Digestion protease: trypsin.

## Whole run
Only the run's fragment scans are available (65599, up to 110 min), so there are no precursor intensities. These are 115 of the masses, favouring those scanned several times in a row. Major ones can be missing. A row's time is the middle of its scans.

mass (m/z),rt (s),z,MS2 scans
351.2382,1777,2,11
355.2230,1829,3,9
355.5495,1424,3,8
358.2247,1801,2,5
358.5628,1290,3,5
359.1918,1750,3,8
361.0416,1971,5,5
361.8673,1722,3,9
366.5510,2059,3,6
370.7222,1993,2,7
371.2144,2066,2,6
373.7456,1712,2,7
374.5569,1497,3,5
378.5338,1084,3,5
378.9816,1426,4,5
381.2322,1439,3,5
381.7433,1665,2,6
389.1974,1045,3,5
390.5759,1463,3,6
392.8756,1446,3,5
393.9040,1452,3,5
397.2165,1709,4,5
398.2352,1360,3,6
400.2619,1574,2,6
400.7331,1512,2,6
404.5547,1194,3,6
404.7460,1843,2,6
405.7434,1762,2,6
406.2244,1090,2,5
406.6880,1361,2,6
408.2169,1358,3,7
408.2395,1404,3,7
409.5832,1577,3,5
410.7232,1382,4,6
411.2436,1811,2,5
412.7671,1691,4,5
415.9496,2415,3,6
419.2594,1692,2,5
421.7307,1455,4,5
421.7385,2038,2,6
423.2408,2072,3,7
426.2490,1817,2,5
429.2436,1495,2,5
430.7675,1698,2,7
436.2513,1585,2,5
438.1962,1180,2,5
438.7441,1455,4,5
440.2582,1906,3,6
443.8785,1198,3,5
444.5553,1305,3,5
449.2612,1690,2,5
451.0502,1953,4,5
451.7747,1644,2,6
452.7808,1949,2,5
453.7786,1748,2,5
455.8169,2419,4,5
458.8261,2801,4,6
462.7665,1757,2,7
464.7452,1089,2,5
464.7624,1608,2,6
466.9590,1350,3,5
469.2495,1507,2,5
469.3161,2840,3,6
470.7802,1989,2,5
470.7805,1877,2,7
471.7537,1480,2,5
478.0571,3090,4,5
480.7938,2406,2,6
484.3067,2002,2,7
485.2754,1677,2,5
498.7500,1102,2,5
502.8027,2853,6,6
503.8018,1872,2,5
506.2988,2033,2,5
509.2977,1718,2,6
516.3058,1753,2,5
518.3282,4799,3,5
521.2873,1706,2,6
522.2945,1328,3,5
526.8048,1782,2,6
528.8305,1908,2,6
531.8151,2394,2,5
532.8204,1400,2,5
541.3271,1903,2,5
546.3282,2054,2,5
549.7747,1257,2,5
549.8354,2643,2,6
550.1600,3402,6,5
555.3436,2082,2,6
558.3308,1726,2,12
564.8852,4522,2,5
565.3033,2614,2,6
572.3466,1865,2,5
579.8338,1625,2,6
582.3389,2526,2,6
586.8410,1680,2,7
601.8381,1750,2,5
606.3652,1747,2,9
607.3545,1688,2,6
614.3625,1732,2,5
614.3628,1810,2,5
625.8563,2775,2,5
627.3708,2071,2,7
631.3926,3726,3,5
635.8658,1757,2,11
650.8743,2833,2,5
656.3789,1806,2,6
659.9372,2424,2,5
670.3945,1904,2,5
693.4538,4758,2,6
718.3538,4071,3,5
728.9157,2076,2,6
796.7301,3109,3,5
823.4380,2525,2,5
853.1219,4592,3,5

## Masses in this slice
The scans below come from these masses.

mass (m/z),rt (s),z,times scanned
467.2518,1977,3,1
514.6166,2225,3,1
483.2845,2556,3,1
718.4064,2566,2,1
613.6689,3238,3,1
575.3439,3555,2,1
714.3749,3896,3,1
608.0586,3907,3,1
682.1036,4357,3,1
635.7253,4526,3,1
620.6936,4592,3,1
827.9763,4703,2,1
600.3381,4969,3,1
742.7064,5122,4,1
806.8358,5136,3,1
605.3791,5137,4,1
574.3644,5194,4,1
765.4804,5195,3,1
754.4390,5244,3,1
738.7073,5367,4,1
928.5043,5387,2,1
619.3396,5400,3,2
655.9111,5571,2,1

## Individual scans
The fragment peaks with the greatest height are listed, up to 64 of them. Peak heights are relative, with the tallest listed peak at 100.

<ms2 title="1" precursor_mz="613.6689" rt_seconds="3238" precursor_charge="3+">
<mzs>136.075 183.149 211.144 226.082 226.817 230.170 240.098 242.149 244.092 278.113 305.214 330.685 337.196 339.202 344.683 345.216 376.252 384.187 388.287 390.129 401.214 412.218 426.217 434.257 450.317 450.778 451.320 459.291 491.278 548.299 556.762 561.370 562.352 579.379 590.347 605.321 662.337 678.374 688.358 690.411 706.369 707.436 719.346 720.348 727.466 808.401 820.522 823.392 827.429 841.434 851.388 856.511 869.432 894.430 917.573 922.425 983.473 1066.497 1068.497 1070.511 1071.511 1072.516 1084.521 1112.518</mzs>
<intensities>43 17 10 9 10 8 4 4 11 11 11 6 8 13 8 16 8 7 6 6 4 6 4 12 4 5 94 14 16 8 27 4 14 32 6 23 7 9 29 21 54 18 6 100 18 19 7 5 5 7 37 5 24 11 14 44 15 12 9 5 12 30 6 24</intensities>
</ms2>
Hits:
  (tmtpro)-ADNDMAPLQQK(tmtpro) (confidence 99%)
Fragment assignments:
720.348 b4
451.320 y1
922.425 b6
851.388 b5
579.379 y2
605.321 b3
690.411 y3-NH3
707.436 y3
183.149 PL-CO internal
491.278 b2
459.291 y5++
562.352 y2-NH3
917.573 y5
339.202 PLQ internal
894.430 a6
305.214 whole tag
211.144 PL internal
376.252 b1
820.522 y4
823.392 a5
450.778 y5-NH3++
561.370 y2-H2O
242.149 LQ internal

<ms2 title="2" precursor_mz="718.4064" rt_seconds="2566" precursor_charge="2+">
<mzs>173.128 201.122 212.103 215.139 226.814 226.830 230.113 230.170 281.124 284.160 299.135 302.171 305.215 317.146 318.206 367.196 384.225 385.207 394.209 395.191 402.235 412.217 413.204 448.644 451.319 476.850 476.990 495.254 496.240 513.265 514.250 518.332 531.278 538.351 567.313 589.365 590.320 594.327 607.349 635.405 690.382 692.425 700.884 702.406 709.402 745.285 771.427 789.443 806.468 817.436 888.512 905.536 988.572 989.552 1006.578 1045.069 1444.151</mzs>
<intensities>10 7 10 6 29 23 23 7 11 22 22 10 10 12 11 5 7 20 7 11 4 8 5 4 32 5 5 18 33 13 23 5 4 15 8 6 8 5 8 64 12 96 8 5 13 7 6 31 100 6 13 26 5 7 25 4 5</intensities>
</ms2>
Hits:
  QTSLTVNGPSK(tmtpro) (confidence 99%)
Fragment assignments:
806.468 y5
692.425 y4
635.405 y3
451.319 y1
789.443 y5-NH3
905.536 y6
1006.578 y7
514.250 b5-NH3
230.113 b2
284.160 TSL-H2O internal
299.135 b3-H2O
538.351 y2
888.512 y6-NH3
513.265 b5-H2O
709.402 parent-H2O++
317.146 b3
305.215 whole tag
212.103 b2-H2O
173.128 SL-CO internal
302.171 TSL internal
412.217 b4-H2O
201.122 SL internal
989.552 y7-NH3
215.139 LT internal
413.204 b4-NH3
988.572 y7-H2O
531.278 b5

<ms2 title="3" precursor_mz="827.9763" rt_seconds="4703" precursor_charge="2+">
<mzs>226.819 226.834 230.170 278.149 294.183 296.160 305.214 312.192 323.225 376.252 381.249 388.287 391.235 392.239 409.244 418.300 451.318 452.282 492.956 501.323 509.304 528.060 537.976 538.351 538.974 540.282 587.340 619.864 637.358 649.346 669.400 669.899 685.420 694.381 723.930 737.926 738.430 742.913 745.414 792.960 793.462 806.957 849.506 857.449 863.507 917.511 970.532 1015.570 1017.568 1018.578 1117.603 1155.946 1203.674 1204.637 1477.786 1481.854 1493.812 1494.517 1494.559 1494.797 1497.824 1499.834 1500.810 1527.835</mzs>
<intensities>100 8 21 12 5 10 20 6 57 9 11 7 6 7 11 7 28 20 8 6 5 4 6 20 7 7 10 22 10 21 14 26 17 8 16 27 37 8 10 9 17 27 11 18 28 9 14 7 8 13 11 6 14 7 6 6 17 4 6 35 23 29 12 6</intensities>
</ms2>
Hits:
  (tmtpro)-FGQGYLFSK(tmtpro) (confidence 99%)
Fragment assignments:
451.318 y1
305.214 whole tag
538.351 y2
452.282 b1
857.449 b5
685.420 y3
970.532 b6
1203.674 y8
1018.578 y6
1117.603 b7
637.358 b3
694.381 b4
1204.637 b8
391.235 y4-NH3++
509.304 b2

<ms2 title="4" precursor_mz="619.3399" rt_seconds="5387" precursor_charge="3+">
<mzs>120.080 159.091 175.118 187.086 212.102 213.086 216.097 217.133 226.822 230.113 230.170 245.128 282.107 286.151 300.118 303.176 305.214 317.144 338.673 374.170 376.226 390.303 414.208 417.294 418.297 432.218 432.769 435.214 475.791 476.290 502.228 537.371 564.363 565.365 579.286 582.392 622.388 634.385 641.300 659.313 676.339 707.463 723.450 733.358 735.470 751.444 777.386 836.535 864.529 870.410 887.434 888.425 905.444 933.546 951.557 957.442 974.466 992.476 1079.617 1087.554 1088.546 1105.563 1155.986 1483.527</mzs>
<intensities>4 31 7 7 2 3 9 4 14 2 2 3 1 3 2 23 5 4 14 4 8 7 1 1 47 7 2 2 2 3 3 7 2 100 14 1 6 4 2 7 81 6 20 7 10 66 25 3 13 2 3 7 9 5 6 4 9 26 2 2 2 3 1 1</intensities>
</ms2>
Hits:
  (tmtpro)-LFWLSQTPFEQR (confidence 99%)
Fragment assignments:
565.365 b2
676.339 y5
751.444 b3
418.297 b1
159.091 imm W
992.476 y8
777.386 y6
303.176 y2
723.450 a3
338.673 y5++
579.286 y4
864.529 b4
974.466 y8-H2O
905.444 y7
216.097 SQ internal
390.303 a1
659.313 y5-NH3
175.118 y1
432.218 y3
888.425 y7-NH3
537.371 a2
951.557 b5
933.546 b5-H2O
305.214 whole tag
374.170 PFE internal
317.144 SQT internal
120.080 imm F
217.133 PF-CO internal
286.151 y2-NH3
1105.563 y9
887.434 y7-H2O
245.128 PF internal
502.228 PFEQ internal
836.535 a4
230.113 QT internal
1087.554 y9-H2O
212.102 QT-H2O internal
1079.617 b6
414.208 y3-H2O

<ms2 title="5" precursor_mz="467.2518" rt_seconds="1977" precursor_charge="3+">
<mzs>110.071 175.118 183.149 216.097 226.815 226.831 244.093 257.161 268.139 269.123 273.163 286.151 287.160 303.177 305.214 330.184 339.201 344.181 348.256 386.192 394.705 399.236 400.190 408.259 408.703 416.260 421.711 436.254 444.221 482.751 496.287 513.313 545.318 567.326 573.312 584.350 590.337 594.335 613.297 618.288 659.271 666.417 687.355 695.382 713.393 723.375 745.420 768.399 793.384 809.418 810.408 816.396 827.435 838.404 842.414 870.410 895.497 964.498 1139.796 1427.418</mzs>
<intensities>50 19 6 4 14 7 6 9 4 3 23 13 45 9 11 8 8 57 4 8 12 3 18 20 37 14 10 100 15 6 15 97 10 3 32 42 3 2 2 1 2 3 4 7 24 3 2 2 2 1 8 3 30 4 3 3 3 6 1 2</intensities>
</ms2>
Hits:
  (tmtpro)-MHNQ(deam)APIQR (confidence 99%)
Fragment assignments:
436.254 b1
513.313 y4
344.181 b3++
110.071 imm H
287.160 b2++
584.350 y5
408.703 b4++
573.312 b2
827.435 y7
713.393 y6
408.259 a1
175.118 y1
400.190 b4-NH3++
444.221 b5++
496.287 y4-NH3
416.260 y3
286.151 y2-NH3
305.214 whole tag
545.318 a2
303.177 y2
257.161 y4++
810.408 y7-NH3
339.201 PIQ internal
244.093 NQ(deam) internal
482.751 y8++
964.498 y8
687.355 b3
216.097 NQ(deam)-CO internal
816.396 b4
399.236 y3-NH3
870.410 b5-NH3
567.326 y5-NH3

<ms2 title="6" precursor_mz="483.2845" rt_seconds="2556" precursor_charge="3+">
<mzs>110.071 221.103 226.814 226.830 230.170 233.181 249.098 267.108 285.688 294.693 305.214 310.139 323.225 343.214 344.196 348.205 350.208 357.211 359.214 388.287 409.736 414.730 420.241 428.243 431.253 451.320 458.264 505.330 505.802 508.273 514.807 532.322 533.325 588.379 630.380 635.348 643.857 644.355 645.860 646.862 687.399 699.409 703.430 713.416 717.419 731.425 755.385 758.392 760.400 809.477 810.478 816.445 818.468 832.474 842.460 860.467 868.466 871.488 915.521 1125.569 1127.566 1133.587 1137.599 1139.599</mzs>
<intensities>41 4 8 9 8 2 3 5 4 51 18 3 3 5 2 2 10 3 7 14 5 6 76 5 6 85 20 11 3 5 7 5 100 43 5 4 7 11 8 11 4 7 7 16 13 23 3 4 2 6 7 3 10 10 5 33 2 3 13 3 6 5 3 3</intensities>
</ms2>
Hits:
  (tmtpro)-DLPTEHK(tmtpro) (confidence 99%)
Fragment assignments:
533.325 b2
451.320 y1
420.241 b1
294.693 y2++
588.379 y2
110.071 imm H
860.467 b5
731.425 b4
458.264 y5++
305.214 whole tag
713.416 b4-H2O
717.419 y3
915.521 y5
505.330 a2
350.208 y3-H2O++
832.474 a5
818.468 y4
359.214 y3++
699.409 y3-H2O
703.430 a4
514.807 y6++
267.108 EH internal
630.380 b3
409.736 y4++
842.460 b5-H2O
505.802 y6-H2O++
249.098 EH-H2O internal

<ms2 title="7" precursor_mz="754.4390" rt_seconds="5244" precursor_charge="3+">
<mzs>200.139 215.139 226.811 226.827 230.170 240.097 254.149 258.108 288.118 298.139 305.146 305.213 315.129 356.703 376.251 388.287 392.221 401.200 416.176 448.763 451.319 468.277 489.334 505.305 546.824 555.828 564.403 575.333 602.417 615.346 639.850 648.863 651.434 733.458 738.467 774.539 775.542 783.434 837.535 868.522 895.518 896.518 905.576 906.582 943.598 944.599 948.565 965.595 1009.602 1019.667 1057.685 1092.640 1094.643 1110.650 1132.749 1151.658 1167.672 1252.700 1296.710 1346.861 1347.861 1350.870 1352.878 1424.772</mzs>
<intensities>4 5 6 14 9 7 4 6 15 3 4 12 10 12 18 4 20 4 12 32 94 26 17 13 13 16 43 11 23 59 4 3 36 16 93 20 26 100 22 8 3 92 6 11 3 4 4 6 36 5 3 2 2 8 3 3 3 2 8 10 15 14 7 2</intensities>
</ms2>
Hits:
  (tmtpro)-YFPALLTGEQVSSLK(tmtpro) (confidence 99%)
Fragment assignments:
783.434 b4
451.319 y1
738.467 y4
896.518 b5
615.346 b2
564.403 y2
651.434 y3
1009.602 b6
468.277 b1
837.535 y5
288.118 TGE internal
416.176 TGEQ internal
305.213 whole tag
315.129 GEQ internal
1110.650 b7
868.522 a5
1296.710 b9
240.097 EQ-H2O internal
965.595 y6
258.108 EQ internal
215.139 LT internal
948.565 y6-NH3
401.200 LTGE internal
1167.672 b8
1151.658 y8
1252.700 y9
1094.643 y7
1424.772 b10
1092.640 b7-H2O
Looks chimeric with: (tmtpro)-ALIMPILK(tmtpro), charge 2, m/z 754.00; its peaks: b2 489.334, b3 602.417, b4 733.458, y4 774.539, y5 905.576, b6 943.598

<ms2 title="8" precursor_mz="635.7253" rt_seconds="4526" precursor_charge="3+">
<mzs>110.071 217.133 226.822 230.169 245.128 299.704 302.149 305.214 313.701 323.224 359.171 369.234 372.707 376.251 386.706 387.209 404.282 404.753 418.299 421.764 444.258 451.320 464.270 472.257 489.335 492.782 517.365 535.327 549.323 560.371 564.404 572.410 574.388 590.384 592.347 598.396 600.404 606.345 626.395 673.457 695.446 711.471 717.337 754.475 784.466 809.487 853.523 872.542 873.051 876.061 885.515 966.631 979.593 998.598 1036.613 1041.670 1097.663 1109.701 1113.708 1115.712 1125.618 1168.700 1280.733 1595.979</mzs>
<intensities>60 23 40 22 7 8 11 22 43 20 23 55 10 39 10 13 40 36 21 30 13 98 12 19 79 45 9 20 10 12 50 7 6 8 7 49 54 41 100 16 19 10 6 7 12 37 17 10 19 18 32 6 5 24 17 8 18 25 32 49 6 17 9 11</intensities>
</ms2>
Hits:
  (tmtpro)-VPVHAVLTATNPLIR (confidence 99%)
Fragment assignments:
110.071 imm H
369.234 b4++
600.404 b3
404.282 b1
809.487 b13++
404.753 b5++
885.515 y8
998.598 y9
305.214 whole tag
1097.663 y10
1168.700 y11
784.466 y7
572.410 a3

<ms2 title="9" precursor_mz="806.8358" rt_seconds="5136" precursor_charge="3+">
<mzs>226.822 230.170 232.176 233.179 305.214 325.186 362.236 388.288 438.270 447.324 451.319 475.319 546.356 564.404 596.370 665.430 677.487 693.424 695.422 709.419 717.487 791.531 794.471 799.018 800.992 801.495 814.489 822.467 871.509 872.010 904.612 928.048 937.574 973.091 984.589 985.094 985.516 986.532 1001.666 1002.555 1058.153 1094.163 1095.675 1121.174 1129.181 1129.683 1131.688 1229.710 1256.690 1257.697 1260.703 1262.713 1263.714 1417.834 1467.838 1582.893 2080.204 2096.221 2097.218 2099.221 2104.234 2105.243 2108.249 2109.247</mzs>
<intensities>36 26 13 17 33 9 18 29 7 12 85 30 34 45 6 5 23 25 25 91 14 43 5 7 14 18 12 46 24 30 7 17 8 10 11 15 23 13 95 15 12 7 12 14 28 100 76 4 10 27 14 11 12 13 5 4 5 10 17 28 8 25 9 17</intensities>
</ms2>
Hits:
  (tmtpro)-GLAFEYK(tmtpro)PINLLK(tmtpro) (confidence 99%)
Fragment assignments:
1001.666 y6
709.419 b7++
451.319 y1
822.467 b5
564.404 y2
791.531 y4
546.356 b3
305.214 whole tag
872.010 b10++ isotope
475.319 b2
693.424 b4
871.509 b10++
677.487 y3
362.236 b1
928.048 b11++
985.094 b12++ isotope
717.487 y7++
1417.834 b7
814.489 b9++
447.324 a2
984.589 b12++
325.186 PIN internal
799.018 y8++
438.270 PINL internal
904.612 y5
596.370 YK(tmtpro) internal
665.430 a4
794.471 a5

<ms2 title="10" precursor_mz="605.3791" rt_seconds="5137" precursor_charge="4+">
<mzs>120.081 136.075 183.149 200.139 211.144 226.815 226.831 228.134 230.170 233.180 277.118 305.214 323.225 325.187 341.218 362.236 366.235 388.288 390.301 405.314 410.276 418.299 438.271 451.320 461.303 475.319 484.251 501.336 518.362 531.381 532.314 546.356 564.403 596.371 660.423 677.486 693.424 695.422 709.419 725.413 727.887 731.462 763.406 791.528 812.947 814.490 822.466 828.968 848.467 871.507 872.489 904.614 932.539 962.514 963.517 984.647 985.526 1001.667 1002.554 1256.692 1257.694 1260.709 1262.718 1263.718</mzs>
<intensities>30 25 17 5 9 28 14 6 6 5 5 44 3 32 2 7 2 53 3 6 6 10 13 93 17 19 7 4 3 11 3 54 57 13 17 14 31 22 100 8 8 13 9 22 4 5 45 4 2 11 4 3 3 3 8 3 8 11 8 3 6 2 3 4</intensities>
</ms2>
The same neutral mass as scan 9, in a different charge state and at about the same time. Recurring here: that scan's b9++, b10++, y1, y2, y3, y4, y5 and y6.
Hits:
  (tmtpro)-GLAFEYK(tmtpro)PINLLK(tmtpro) (confidence 99%)
Fragment assignments:
709.419 b7++
451.320 y1
564.403 y2
546.356 b3
822.466 b5
305.214 whole tag
325.187 PIN internal
693.424 b4
120.081 imm F
136.075 imm Y
791.528 y4
475.319 b2
183.149 PI-CO internal
677.486 y3
596.371 YK(tmtpro) internal
438.271 PINL internal
1001.667 y6
871.507 b10++
211.144 PI internal
725.413 EYK(tmtpro) internal
985.526 b6
362.236 b1
228.134 IN internal
277.118 FE internal
200.139 IN-CO internal
814.490 b9++
501.336 y6++
904.614 y5
518.362 a3
984.647 y6-NH3
341.218 INL internal

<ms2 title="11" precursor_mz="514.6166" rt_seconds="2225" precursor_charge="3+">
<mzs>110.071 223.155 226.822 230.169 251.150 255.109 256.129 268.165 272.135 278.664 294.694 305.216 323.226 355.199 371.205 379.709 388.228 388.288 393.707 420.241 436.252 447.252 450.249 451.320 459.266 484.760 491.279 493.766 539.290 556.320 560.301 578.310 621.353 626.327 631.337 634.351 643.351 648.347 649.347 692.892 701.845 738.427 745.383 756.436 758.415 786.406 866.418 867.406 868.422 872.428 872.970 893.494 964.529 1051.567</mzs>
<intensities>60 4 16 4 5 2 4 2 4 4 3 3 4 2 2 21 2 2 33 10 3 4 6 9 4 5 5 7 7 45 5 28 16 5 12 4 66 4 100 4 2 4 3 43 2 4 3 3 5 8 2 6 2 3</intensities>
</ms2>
Hits:
  (tmtpro)-DASAHLSPAVNR (confidence 99%)
Fragment assignments:
649.347 b4
643.351 y6
110.071 imm H
556.320 y5
756.436 y7
393.707 b5++
578.310 b3
621.353 a4
631.337 b4-H2O
420.241 b1
493.766 b7++
539.290 y5-NH3
893.494 y8
450.249 b6++
484.760 b7-H2O++
251.150 HL internal
491.279 b2
626.327 y6-NH3
560.301 b3-H2O
278.664 y5++
786.406 b5
223.155 HL-CO internal
447.252 y8++
256.129 SPA internal
459.266 y4
738.427 y7-H2O
272.135 y2-NH3
1051.567 y10
305.216 whole tag
388.228 y3
371.205 y3-NH3
964.529 y9
268.165 PAV internal
758.415 a5
355.199 SPAV internal

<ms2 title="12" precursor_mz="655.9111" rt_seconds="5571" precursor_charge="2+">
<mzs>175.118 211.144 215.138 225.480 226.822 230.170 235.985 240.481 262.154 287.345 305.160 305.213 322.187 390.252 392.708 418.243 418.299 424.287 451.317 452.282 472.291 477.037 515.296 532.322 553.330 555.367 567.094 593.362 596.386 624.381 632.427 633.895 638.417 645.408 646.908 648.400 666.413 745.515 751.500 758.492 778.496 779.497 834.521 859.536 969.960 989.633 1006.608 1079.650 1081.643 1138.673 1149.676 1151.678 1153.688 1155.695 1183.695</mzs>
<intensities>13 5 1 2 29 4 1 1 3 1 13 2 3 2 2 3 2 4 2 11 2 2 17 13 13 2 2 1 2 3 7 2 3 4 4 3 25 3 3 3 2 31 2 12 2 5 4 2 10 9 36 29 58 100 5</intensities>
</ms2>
Hits:
  (tmtpro)-FTLLPIFR (confidence 99%)
Fragment assignments:
779.497 b4
666.413 b3
515.296 y4-NH3
532.322 y4
175.118 y1
305.160 y2-NH3
553.330 b2
859.536 y7
452.282 b1
989.633 b6
645.408 y5
424.287 a1
646.908 parent-H2O++
758.492 y6
322.187 y2
751.500 a4
648.400 b3-H2O
418.243 y3-NH3
638.417 a3
305.213 whole tag

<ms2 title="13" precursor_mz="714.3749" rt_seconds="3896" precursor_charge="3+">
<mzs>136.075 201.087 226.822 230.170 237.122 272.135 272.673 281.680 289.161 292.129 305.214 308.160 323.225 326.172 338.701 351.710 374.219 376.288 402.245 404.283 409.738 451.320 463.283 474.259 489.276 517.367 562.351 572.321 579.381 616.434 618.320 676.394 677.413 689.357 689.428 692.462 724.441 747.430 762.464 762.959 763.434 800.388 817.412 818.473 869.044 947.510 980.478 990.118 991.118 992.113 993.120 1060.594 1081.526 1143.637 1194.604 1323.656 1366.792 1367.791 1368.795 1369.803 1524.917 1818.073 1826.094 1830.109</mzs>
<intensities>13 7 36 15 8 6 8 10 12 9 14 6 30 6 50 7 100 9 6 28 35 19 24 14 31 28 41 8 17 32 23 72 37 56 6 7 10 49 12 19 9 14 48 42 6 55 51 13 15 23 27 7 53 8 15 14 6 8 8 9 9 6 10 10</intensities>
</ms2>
Hits:
  (tmtpro)-GTVNAAELTYQAESINR (confidence 99%)
Fragment assignments:
676.394 b4
689.357 y6
947.510 b7
1081.526 y9
980.478 y8
747.430 b5
817.412 y7
818.473 b6
562.351 b3
489.276 y4
463.283 b2
618.320 y5
1194.604 y10
305.214 whole tag
800.388 y7-NH3
1323.656 y11
136.075 imm Y
289.161 y2
292.129 YQ internal
1143.637 b9-H2O
201.087 AE internal
1060.594 b8
272.135 y2-NH3
402.245 y3

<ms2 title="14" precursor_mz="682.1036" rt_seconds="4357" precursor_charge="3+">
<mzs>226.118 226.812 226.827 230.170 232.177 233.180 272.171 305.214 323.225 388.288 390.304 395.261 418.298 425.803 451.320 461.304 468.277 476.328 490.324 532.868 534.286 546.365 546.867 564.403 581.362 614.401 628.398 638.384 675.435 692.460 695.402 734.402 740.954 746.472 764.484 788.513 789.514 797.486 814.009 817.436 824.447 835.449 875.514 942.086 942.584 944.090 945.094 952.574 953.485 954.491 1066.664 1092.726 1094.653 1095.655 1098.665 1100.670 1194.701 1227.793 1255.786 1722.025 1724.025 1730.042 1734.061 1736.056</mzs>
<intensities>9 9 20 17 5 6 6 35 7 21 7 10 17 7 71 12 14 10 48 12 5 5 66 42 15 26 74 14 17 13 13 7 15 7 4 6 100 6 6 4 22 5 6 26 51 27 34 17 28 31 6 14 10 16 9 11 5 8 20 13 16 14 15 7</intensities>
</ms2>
Hits:
  (tmtpro)-LK(tmtpro)ELYPQLK(tmtpro) (confidence 99%)
Fragment assignments:
789.514 y4
628.398 b5++
451.320 y1
546.867 b4++
490.324 b3++
564.403 y2
305.214 whole tag
1255.786 b5
418.298 b1
952.574 y5
675.435 y3-NH3
740.954 b7++
1092.726 b4
468.277 y5-NH3++
692.460 y3
395.261 y4++
226.118 PQ internal
1227.793 a5
425.803 b2++
390.304 a1
814.009 y8++
1194.701 y7

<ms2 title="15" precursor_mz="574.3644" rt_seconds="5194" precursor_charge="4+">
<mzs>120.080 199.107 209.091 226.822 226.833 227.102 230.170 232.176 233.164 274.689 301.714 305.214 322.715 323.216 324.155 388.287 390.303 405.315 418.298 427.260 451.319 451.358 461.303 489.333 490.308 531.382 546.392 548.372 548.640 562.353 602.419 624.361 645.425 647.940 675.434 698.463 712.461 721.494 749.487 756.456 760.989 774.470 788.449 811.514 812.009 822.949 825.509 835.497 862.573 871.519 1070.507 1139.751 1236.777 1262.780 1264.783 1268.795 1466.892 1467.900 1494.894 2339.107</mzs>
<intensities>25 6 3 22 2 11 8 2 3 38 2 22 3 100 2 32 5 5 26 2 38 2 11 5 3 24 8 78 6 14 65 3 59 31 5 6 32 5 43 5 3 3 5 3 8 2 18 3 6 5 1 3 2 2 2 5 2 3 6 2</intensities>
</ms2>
Hits:
  (tmtpro)-LLAFLK(tmtpro)EPEPPK(tmtpro) (confidence 99%)
Fragment assignments:
323.216 y3++
548.372 y2
602.419 b3
645.425 y3
749.487 b4
451.319 y1
274.689 y2++
712.461 b7++
647.940 b6++
418.298 b1
120.080 imm F
531.382 b2
305.214 whole tag
825.509 b9++
562.353 K(tmtpro)E internal
227.102 EP internal
546.392 LK(tmtpro) internal
862.573 b5
199.107 EP-CO internal
871.519 y5
721.494 a4
788.449 K(tmtpro)EPE internal
675.434 LK(tmtpro)E internal
390.303 a1
756.456 y4-H2O
774.470 y4
209.091 EP-H2O internal
760.989 b8++
427.260 y5-H2O++
324.155 PEP internal

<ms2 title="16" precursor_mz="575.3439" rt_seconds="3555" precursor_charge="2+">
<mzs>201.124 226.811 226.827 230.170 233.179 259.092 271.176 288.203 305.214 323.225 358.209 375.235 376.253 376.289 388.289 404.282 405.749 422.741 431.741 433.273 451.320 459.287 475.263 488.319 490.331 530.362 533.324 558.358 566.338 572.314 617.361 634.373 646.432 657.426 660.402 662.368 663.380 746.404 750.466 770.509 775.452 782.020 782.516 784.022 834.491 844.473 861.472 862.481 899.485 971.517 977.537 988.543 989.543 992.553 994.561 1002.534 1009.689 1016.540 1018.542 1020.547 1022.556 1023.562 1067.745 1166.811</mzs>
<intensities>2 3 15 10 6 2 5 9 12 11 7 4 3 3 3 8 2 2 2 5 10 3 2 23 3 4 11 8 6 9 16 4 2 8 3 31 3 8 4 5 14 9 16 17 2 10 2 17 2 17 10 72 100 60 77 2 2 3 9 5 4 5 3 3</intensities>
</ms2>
Hits:
  (tmtpro)-VEELSLR (confidence 95%)
Fragment assignments:
662.368 b3
488.319 y4
862.481 b5
617.361 y5
775.452 b4
305.214 whole tag
533.324 b2
844.473 b5-H2O
288.203 y2
404.282 b1
746.404 y6
358.209 y3-NH3
566.338 parent-H2O++
271.176 y2-NH3
634.373 a3
375.235 y3
376.289 a1
834.491 a5

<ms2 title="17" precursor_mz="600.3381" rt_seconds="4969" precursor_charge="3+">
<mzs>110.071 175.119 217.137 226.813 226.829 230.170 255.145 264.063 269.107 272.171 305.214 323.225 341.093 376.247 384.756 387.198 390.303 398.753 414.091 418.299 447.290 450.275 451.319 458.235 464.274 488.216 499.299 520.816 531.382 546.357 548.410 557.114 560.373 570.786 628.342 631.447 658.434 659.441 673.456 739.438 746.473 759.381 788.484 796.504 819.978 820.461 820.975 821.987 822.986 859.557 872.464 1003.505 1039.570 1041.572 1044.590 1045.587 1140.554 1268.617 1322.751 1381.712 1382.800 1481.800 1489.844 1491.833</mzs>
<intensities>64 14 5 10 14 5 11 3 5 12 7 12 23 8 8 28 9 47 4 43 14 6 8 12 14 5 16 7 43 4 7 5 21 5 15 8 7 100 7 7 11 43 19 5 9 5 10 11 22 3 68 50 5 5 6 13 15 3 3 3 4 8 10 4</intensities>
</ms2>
Hits:
  (tmtpro)-ILQHMIMENIPR (confidence 99%)
Fragment assignments:
659.441 b3
872.464 y7
110.071 imm H
1003.505 y8
398.753 b4++
531.382 b2
759.381 y6
418.299 b1
499.299 y4
628.342 y5
1140.554 y9
464.274 b5++
175.119 y1
272.171 y2
255.145 y2-NH3
390.303 a1
631.447 a3
305.214 whole tag
520.816 b6++
570.786 y9++
269.107 HM internal
488.216 IMEN internal
796.504 b4
1268.617 y10
1381.712 y11

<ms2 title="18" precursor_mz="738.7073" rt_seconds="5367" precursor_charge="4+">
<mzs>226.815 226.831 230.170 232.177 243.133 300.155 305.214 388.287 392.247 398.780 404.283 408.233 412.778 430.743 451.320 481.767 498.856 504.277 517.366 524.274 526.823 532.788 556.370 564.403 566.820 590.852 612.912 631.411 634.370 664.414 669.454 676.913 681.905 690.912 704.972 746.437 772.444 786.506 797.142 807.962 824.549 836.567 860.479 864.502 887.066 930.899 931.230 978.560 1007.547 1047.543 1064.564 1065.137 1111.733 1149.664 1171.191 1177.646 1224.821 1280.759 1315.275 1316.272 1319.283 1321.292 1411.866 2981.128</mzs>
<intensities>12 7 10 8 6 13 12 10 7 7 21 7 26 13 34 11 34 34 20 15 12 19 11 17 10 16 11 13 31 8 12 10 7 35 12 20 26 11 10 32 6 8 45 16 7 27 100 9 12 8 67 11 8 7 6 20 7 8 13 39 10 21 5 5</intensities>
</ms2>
Hits:
  (tmtpro)-SK(tmtpro)PMQSLYALLDK(tmtpro)IK(tmtpro) (confidence 99%)
Fragment assignments:
690.912 b7++
451.320 y1
498.856 y3++
807.962 b9++
634.370 b6++
772.444 b8++
412.778 b2++
564.403 y2
590.852 b5++
864.502 b10++
526.823 b4++
669.454 y6++
305.214 whole tag
704.972 y7++
612.912 y5++
786.506 y8++
556.370 y4++
978.560 b12++
1111.733 y4
392.247 b1
681.905 b7-H2O++
1224.821 y5
824.549 b2

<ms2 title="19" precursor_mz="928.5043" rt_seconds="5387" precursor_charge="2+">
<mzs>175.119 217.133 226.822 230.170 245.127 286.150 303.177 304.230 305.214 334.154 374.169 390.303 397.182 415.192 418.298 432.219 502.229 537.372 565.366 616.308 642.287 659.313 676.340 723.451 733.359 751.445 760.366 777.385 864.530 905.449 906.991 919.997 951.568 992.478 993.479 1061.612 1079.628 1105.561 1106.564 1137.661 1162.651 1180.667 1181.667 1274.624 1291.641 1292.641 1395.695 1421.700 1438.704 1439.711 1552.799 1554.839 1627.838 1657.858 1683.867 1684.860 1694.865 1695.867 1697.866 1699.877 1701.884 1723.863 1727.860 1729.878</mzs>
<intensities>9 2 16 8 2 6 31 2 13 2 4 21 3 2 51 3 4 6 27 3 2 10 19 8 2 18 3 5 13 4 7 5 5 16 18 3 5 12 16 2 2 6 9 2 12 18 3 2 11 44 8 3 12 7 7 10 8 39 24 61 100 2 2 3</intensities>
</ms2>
Same neutral mass as scan 4, at another charge and at about the same time. Recurring here: scan 4's y1, y2, y3, y5, y6, y7, y8 and y9.
Hits:
  (tmtpro)-LFWLSQTPFEQR (confidence 99%)
Fragment assignments:
418.298 b1
303.177 y2
565.366 b2
390.303 a1
676.340 y5
1292.641 y10 isotope
993.479 y8 isotope
751.445 b3
992.478 y8
1106.564 y9 isotope
305.214 whole tag
864.530 b4
1105.561 y9
1291.641 y10
1438.704 y11
659.313 y5-NH3
175.119 y1
1181.667 b7 isotope
723.451 a3
1180.667 b7
286.150 y2-NH3
537.372 a2
919.997 parent-NH3++
951.568 b5
777.385 y6
1079.628 b6
374.169 PFE internal
905.449 y7
502.229 PFEQ internal
760.366 y6-NH3
1061.612 b6-H2O
432.219 y3
334.154 FW internal
1162.651 b7-H2O
245.127 PF internal
217.133 PF-CO internal
415.192 y3-NH3
1274.624 y10-NH3

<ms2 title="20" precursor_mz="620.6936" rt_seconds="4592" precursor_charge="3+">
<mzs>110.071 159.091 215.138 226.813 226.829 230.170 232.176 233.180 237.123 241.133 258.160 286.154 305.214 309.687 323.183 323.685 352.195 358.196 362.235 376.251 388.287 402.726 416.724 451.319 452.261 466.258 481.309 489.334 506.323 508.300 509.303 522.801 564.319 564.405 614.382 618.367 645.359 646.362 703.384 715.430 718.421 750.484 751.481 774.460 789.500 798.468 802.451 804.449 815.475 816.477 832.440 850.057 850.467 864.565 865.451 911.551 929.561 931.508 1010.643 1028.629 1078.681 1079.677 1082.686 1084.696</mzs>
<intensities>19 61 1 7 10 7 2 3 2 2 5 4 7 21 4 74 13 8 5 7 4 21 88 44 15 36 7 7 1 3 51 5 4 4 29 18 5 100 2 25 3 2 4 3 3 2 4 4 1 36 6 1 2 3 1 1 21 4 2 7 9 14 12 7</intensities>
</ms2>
Hits:
  (tmtpro)-GFHWVITTYK(tmtpro) (confidence 99%)
Fragment assignments:
646.362 b3
416.724 b4++
323.685 b3++
159.091 imm W
509.303 b2
451.319 y1
816.477 y4
466.258 b5++
614.382 y2
715.430 y3
929.561 y5
110.071 imm H
618.367 a3
305.214 whole tag
481.309 a2
1028.629 y6
832.440 b4
362.235 b1
258.160 WV-CO internal
522.801 b6++
286.154 WV internal
804.449 a4
564.319 b7-H2O++
931.508 b5
798.468 y4-H2O
911.551 y5-H2O
215.138 IT internal

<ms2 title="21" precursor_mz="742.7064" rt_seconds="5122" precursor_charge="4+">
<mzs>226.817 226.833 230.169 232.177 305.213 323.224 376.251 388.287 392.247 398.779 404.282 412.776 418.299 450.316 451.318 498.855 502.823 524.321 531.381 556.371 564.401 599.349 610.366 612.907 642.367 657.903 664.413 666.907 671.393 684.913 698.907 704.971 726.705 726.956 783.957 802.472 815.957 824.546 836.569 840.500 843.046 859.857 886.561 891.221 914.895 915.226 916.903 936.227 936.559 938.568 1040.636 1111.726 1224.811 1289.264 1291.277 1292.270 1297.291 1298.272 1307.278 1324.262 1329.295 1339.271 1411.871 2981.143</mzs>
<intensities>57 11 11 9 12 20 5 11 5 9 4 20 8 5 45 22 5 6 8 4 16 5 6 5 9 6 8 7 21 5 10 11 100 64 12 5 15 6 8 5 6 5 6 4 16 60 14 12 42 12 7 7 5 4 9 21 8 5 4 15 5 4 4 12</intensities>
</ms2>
Compared with scan 18, this peptide measures about 16.00 Da heavier. Recurring here: that scan's y1, y2, y3++, y4, y4++, y5, y5++ and y7++. Shifted by that mass, divided by the ion's charge: scan 18's b6++ to 642.367, b7++ to 698.907, b9++ to 815.957.
Hits:
  (tmtpro)-SK(tmtpro)PM(ox)QSLYALLDK(tmtpro)IK(tmtpro) (confidence 99%)
Fragment assignments:
726.705 parent-CH4SO++++
726.956 parent-CH4SO++++ isotope
451.318 y1
498.855 y3++
412.776 b2++
564.401 y2
815.957 b9++
305.213 whole tag
704.971 y7++
698.907 b7++
642.367 b6++
1111.726 y4
886.561 y10++
843.046 y9++
824.546 b2
612.907 y5++
392.247 b1
1224.811 y5
556.371 y4++

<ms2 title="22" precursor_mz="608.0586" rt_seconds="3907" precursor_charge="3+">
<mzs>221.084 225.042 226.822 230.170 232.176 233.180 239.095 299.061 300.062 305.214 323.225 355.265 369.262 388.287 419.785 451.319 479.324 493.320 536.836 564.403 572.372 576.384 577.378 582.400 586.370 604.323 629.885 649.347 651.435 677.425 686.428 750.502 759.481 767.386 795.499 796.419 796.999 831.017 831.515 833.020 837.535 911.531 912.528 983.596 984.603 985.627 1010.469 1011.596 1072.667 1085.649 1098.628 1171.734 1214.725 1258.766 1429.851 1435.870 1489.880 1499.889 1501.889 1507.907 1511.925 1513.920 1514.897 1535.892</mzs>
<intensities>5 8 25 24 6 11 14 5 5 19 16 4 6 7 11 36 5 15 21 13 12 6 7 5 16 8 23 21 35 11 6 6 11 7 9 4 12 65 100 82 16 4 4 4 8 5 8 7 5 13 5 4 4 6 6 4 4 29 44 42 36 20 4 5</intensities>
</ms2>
Hits:
  (tmtpro)-K(tmtpro)TFSVSLK(tmtpro) (confidence 99%)
Fragment assignments:
451.319 y1
651.435 y3
629.885 b6++
536.836 b4++
305.214 whole tag
586.370 b5++
837.535 y5
493.320 b3++
564.403 y2
1085.649 y7
677.425 b7-H2O++
419.785 b2++
984.603 y6
686.428 b7++
750.502 y4
1258.766 b6
369.262 b1++
1072.667 b4
985.627 b3
1171.734 b5

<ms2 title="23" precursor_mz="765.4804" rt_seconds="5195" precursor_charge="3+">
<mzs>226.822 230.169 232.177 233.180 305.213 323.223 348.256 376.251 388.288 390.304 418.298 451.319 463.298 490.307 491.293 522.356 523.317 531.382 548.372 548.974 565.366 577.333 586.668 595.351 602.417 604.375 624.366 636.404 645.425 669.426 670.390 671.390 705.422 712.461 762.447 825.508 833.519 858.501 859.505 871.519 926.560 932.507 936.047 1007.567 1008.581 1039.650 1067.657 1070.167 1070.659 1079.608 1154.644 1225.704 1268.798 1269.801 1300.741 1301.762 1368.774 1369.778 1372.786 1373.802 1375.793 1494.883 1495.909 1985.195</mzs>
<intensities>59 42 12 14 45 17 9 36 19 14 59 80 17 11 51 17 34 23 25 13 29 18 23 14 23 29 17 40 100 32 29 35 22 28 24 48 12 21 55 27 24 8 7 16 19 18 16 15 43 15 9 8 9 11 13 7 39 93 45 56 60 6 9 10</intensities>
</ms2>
The same neutral mass as scan 15, at another charge and at about the same time. Recurring here: that scan's b2, b3, b7++, b9++, y1, y2, y3 and y5.
Hits:
  (tmtpro)-LLAFLK(tmtpro)EPEPPK(tmtpro) (confidence 99%)
Fragment assignments:
645.425 y3
451.319 y1
418.298 b1
825.508 b9++
305.213 whole tag
712.461 b7++
871.519 y5
548.372 y2
531.382 b2
602.417 b3
390.304 a1
Looks chimeric with: (tmtpro)-WLTGVFAK(tmtpro), charge 2, m/z 765.47; its peaks: y2 522.356, b2 604.375, y3 669.426, b3 705.422, b4 762.447, y6 926.560, b6 1008.581, y7 1039.650

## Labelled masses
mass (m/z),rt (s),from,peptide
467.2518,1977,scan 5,(tmtpro)-MHNQ(deam)APIQR
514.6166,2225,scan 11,(tmtpro)-DASAHLSPAVNR
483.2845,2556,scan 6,(tmtpro)-DLPTEHK(tmtpro)
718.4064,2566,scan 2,QTSLTVNGPSK(tmtpro)
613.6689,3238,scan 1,(tmtpro)-ADNDMAPLQQK(tmtpro)
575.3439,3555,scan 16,(tmtpro)-VEELSLR
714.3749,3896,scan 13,(tmtpro)-GTVNAAELTYQAESINR
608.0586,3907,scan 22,(tmtpro)-K(tmtpro)TFSVSLK(tmtpro)
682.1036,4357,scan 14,(tmtpro)-LK(tmtpro)ELYPQLK(tmtpro)
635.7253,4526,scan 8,(tmtpro)-VPVHAVLTATNPLIR
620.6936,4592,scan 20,(tmtpro)-GFHWVITTYK(tmtpro)
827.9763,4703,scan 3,(tmtpro)-FGQGYLFSK(tmtpro)
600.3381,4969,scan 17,(tmtpro)-ILQHMIMENIPR
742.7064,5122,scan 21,(tmtpro)-SK(tmtpro)PM(ox)QSLYALLDK(tmtpro)IK(tmtpro)
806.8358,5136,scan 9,(tmtpro)-GLAFEYK(tmtpro)PINLLK(tmtpro)
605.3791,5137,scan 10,(tmtpro)-GLAFEYK(tmtpro)PINLLK(tmtpro)
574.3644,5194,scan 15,(tmtpro)-LLAFLK(tmtpro)EPEPPK(tmtpro)
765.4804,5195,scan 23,(tmtpro)-LLAFLK(tmtpro)EPEPPK(tmtpro)
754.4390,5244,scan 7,(tmtpro)-YFPALLTGEQVSSLK(tmtpro)
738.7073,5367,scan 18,(tmtpro)-SK(tmtpro)PMQSLYALLDK(tmtpro)IK(tmtpro)
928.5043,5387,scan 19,(tmtpro)-LFWLSQTPFEQR
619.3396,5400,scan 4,(tmtpro)-LFWLSQTPFEQR
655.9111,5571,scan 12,(tmtpro)-FTLLPIFR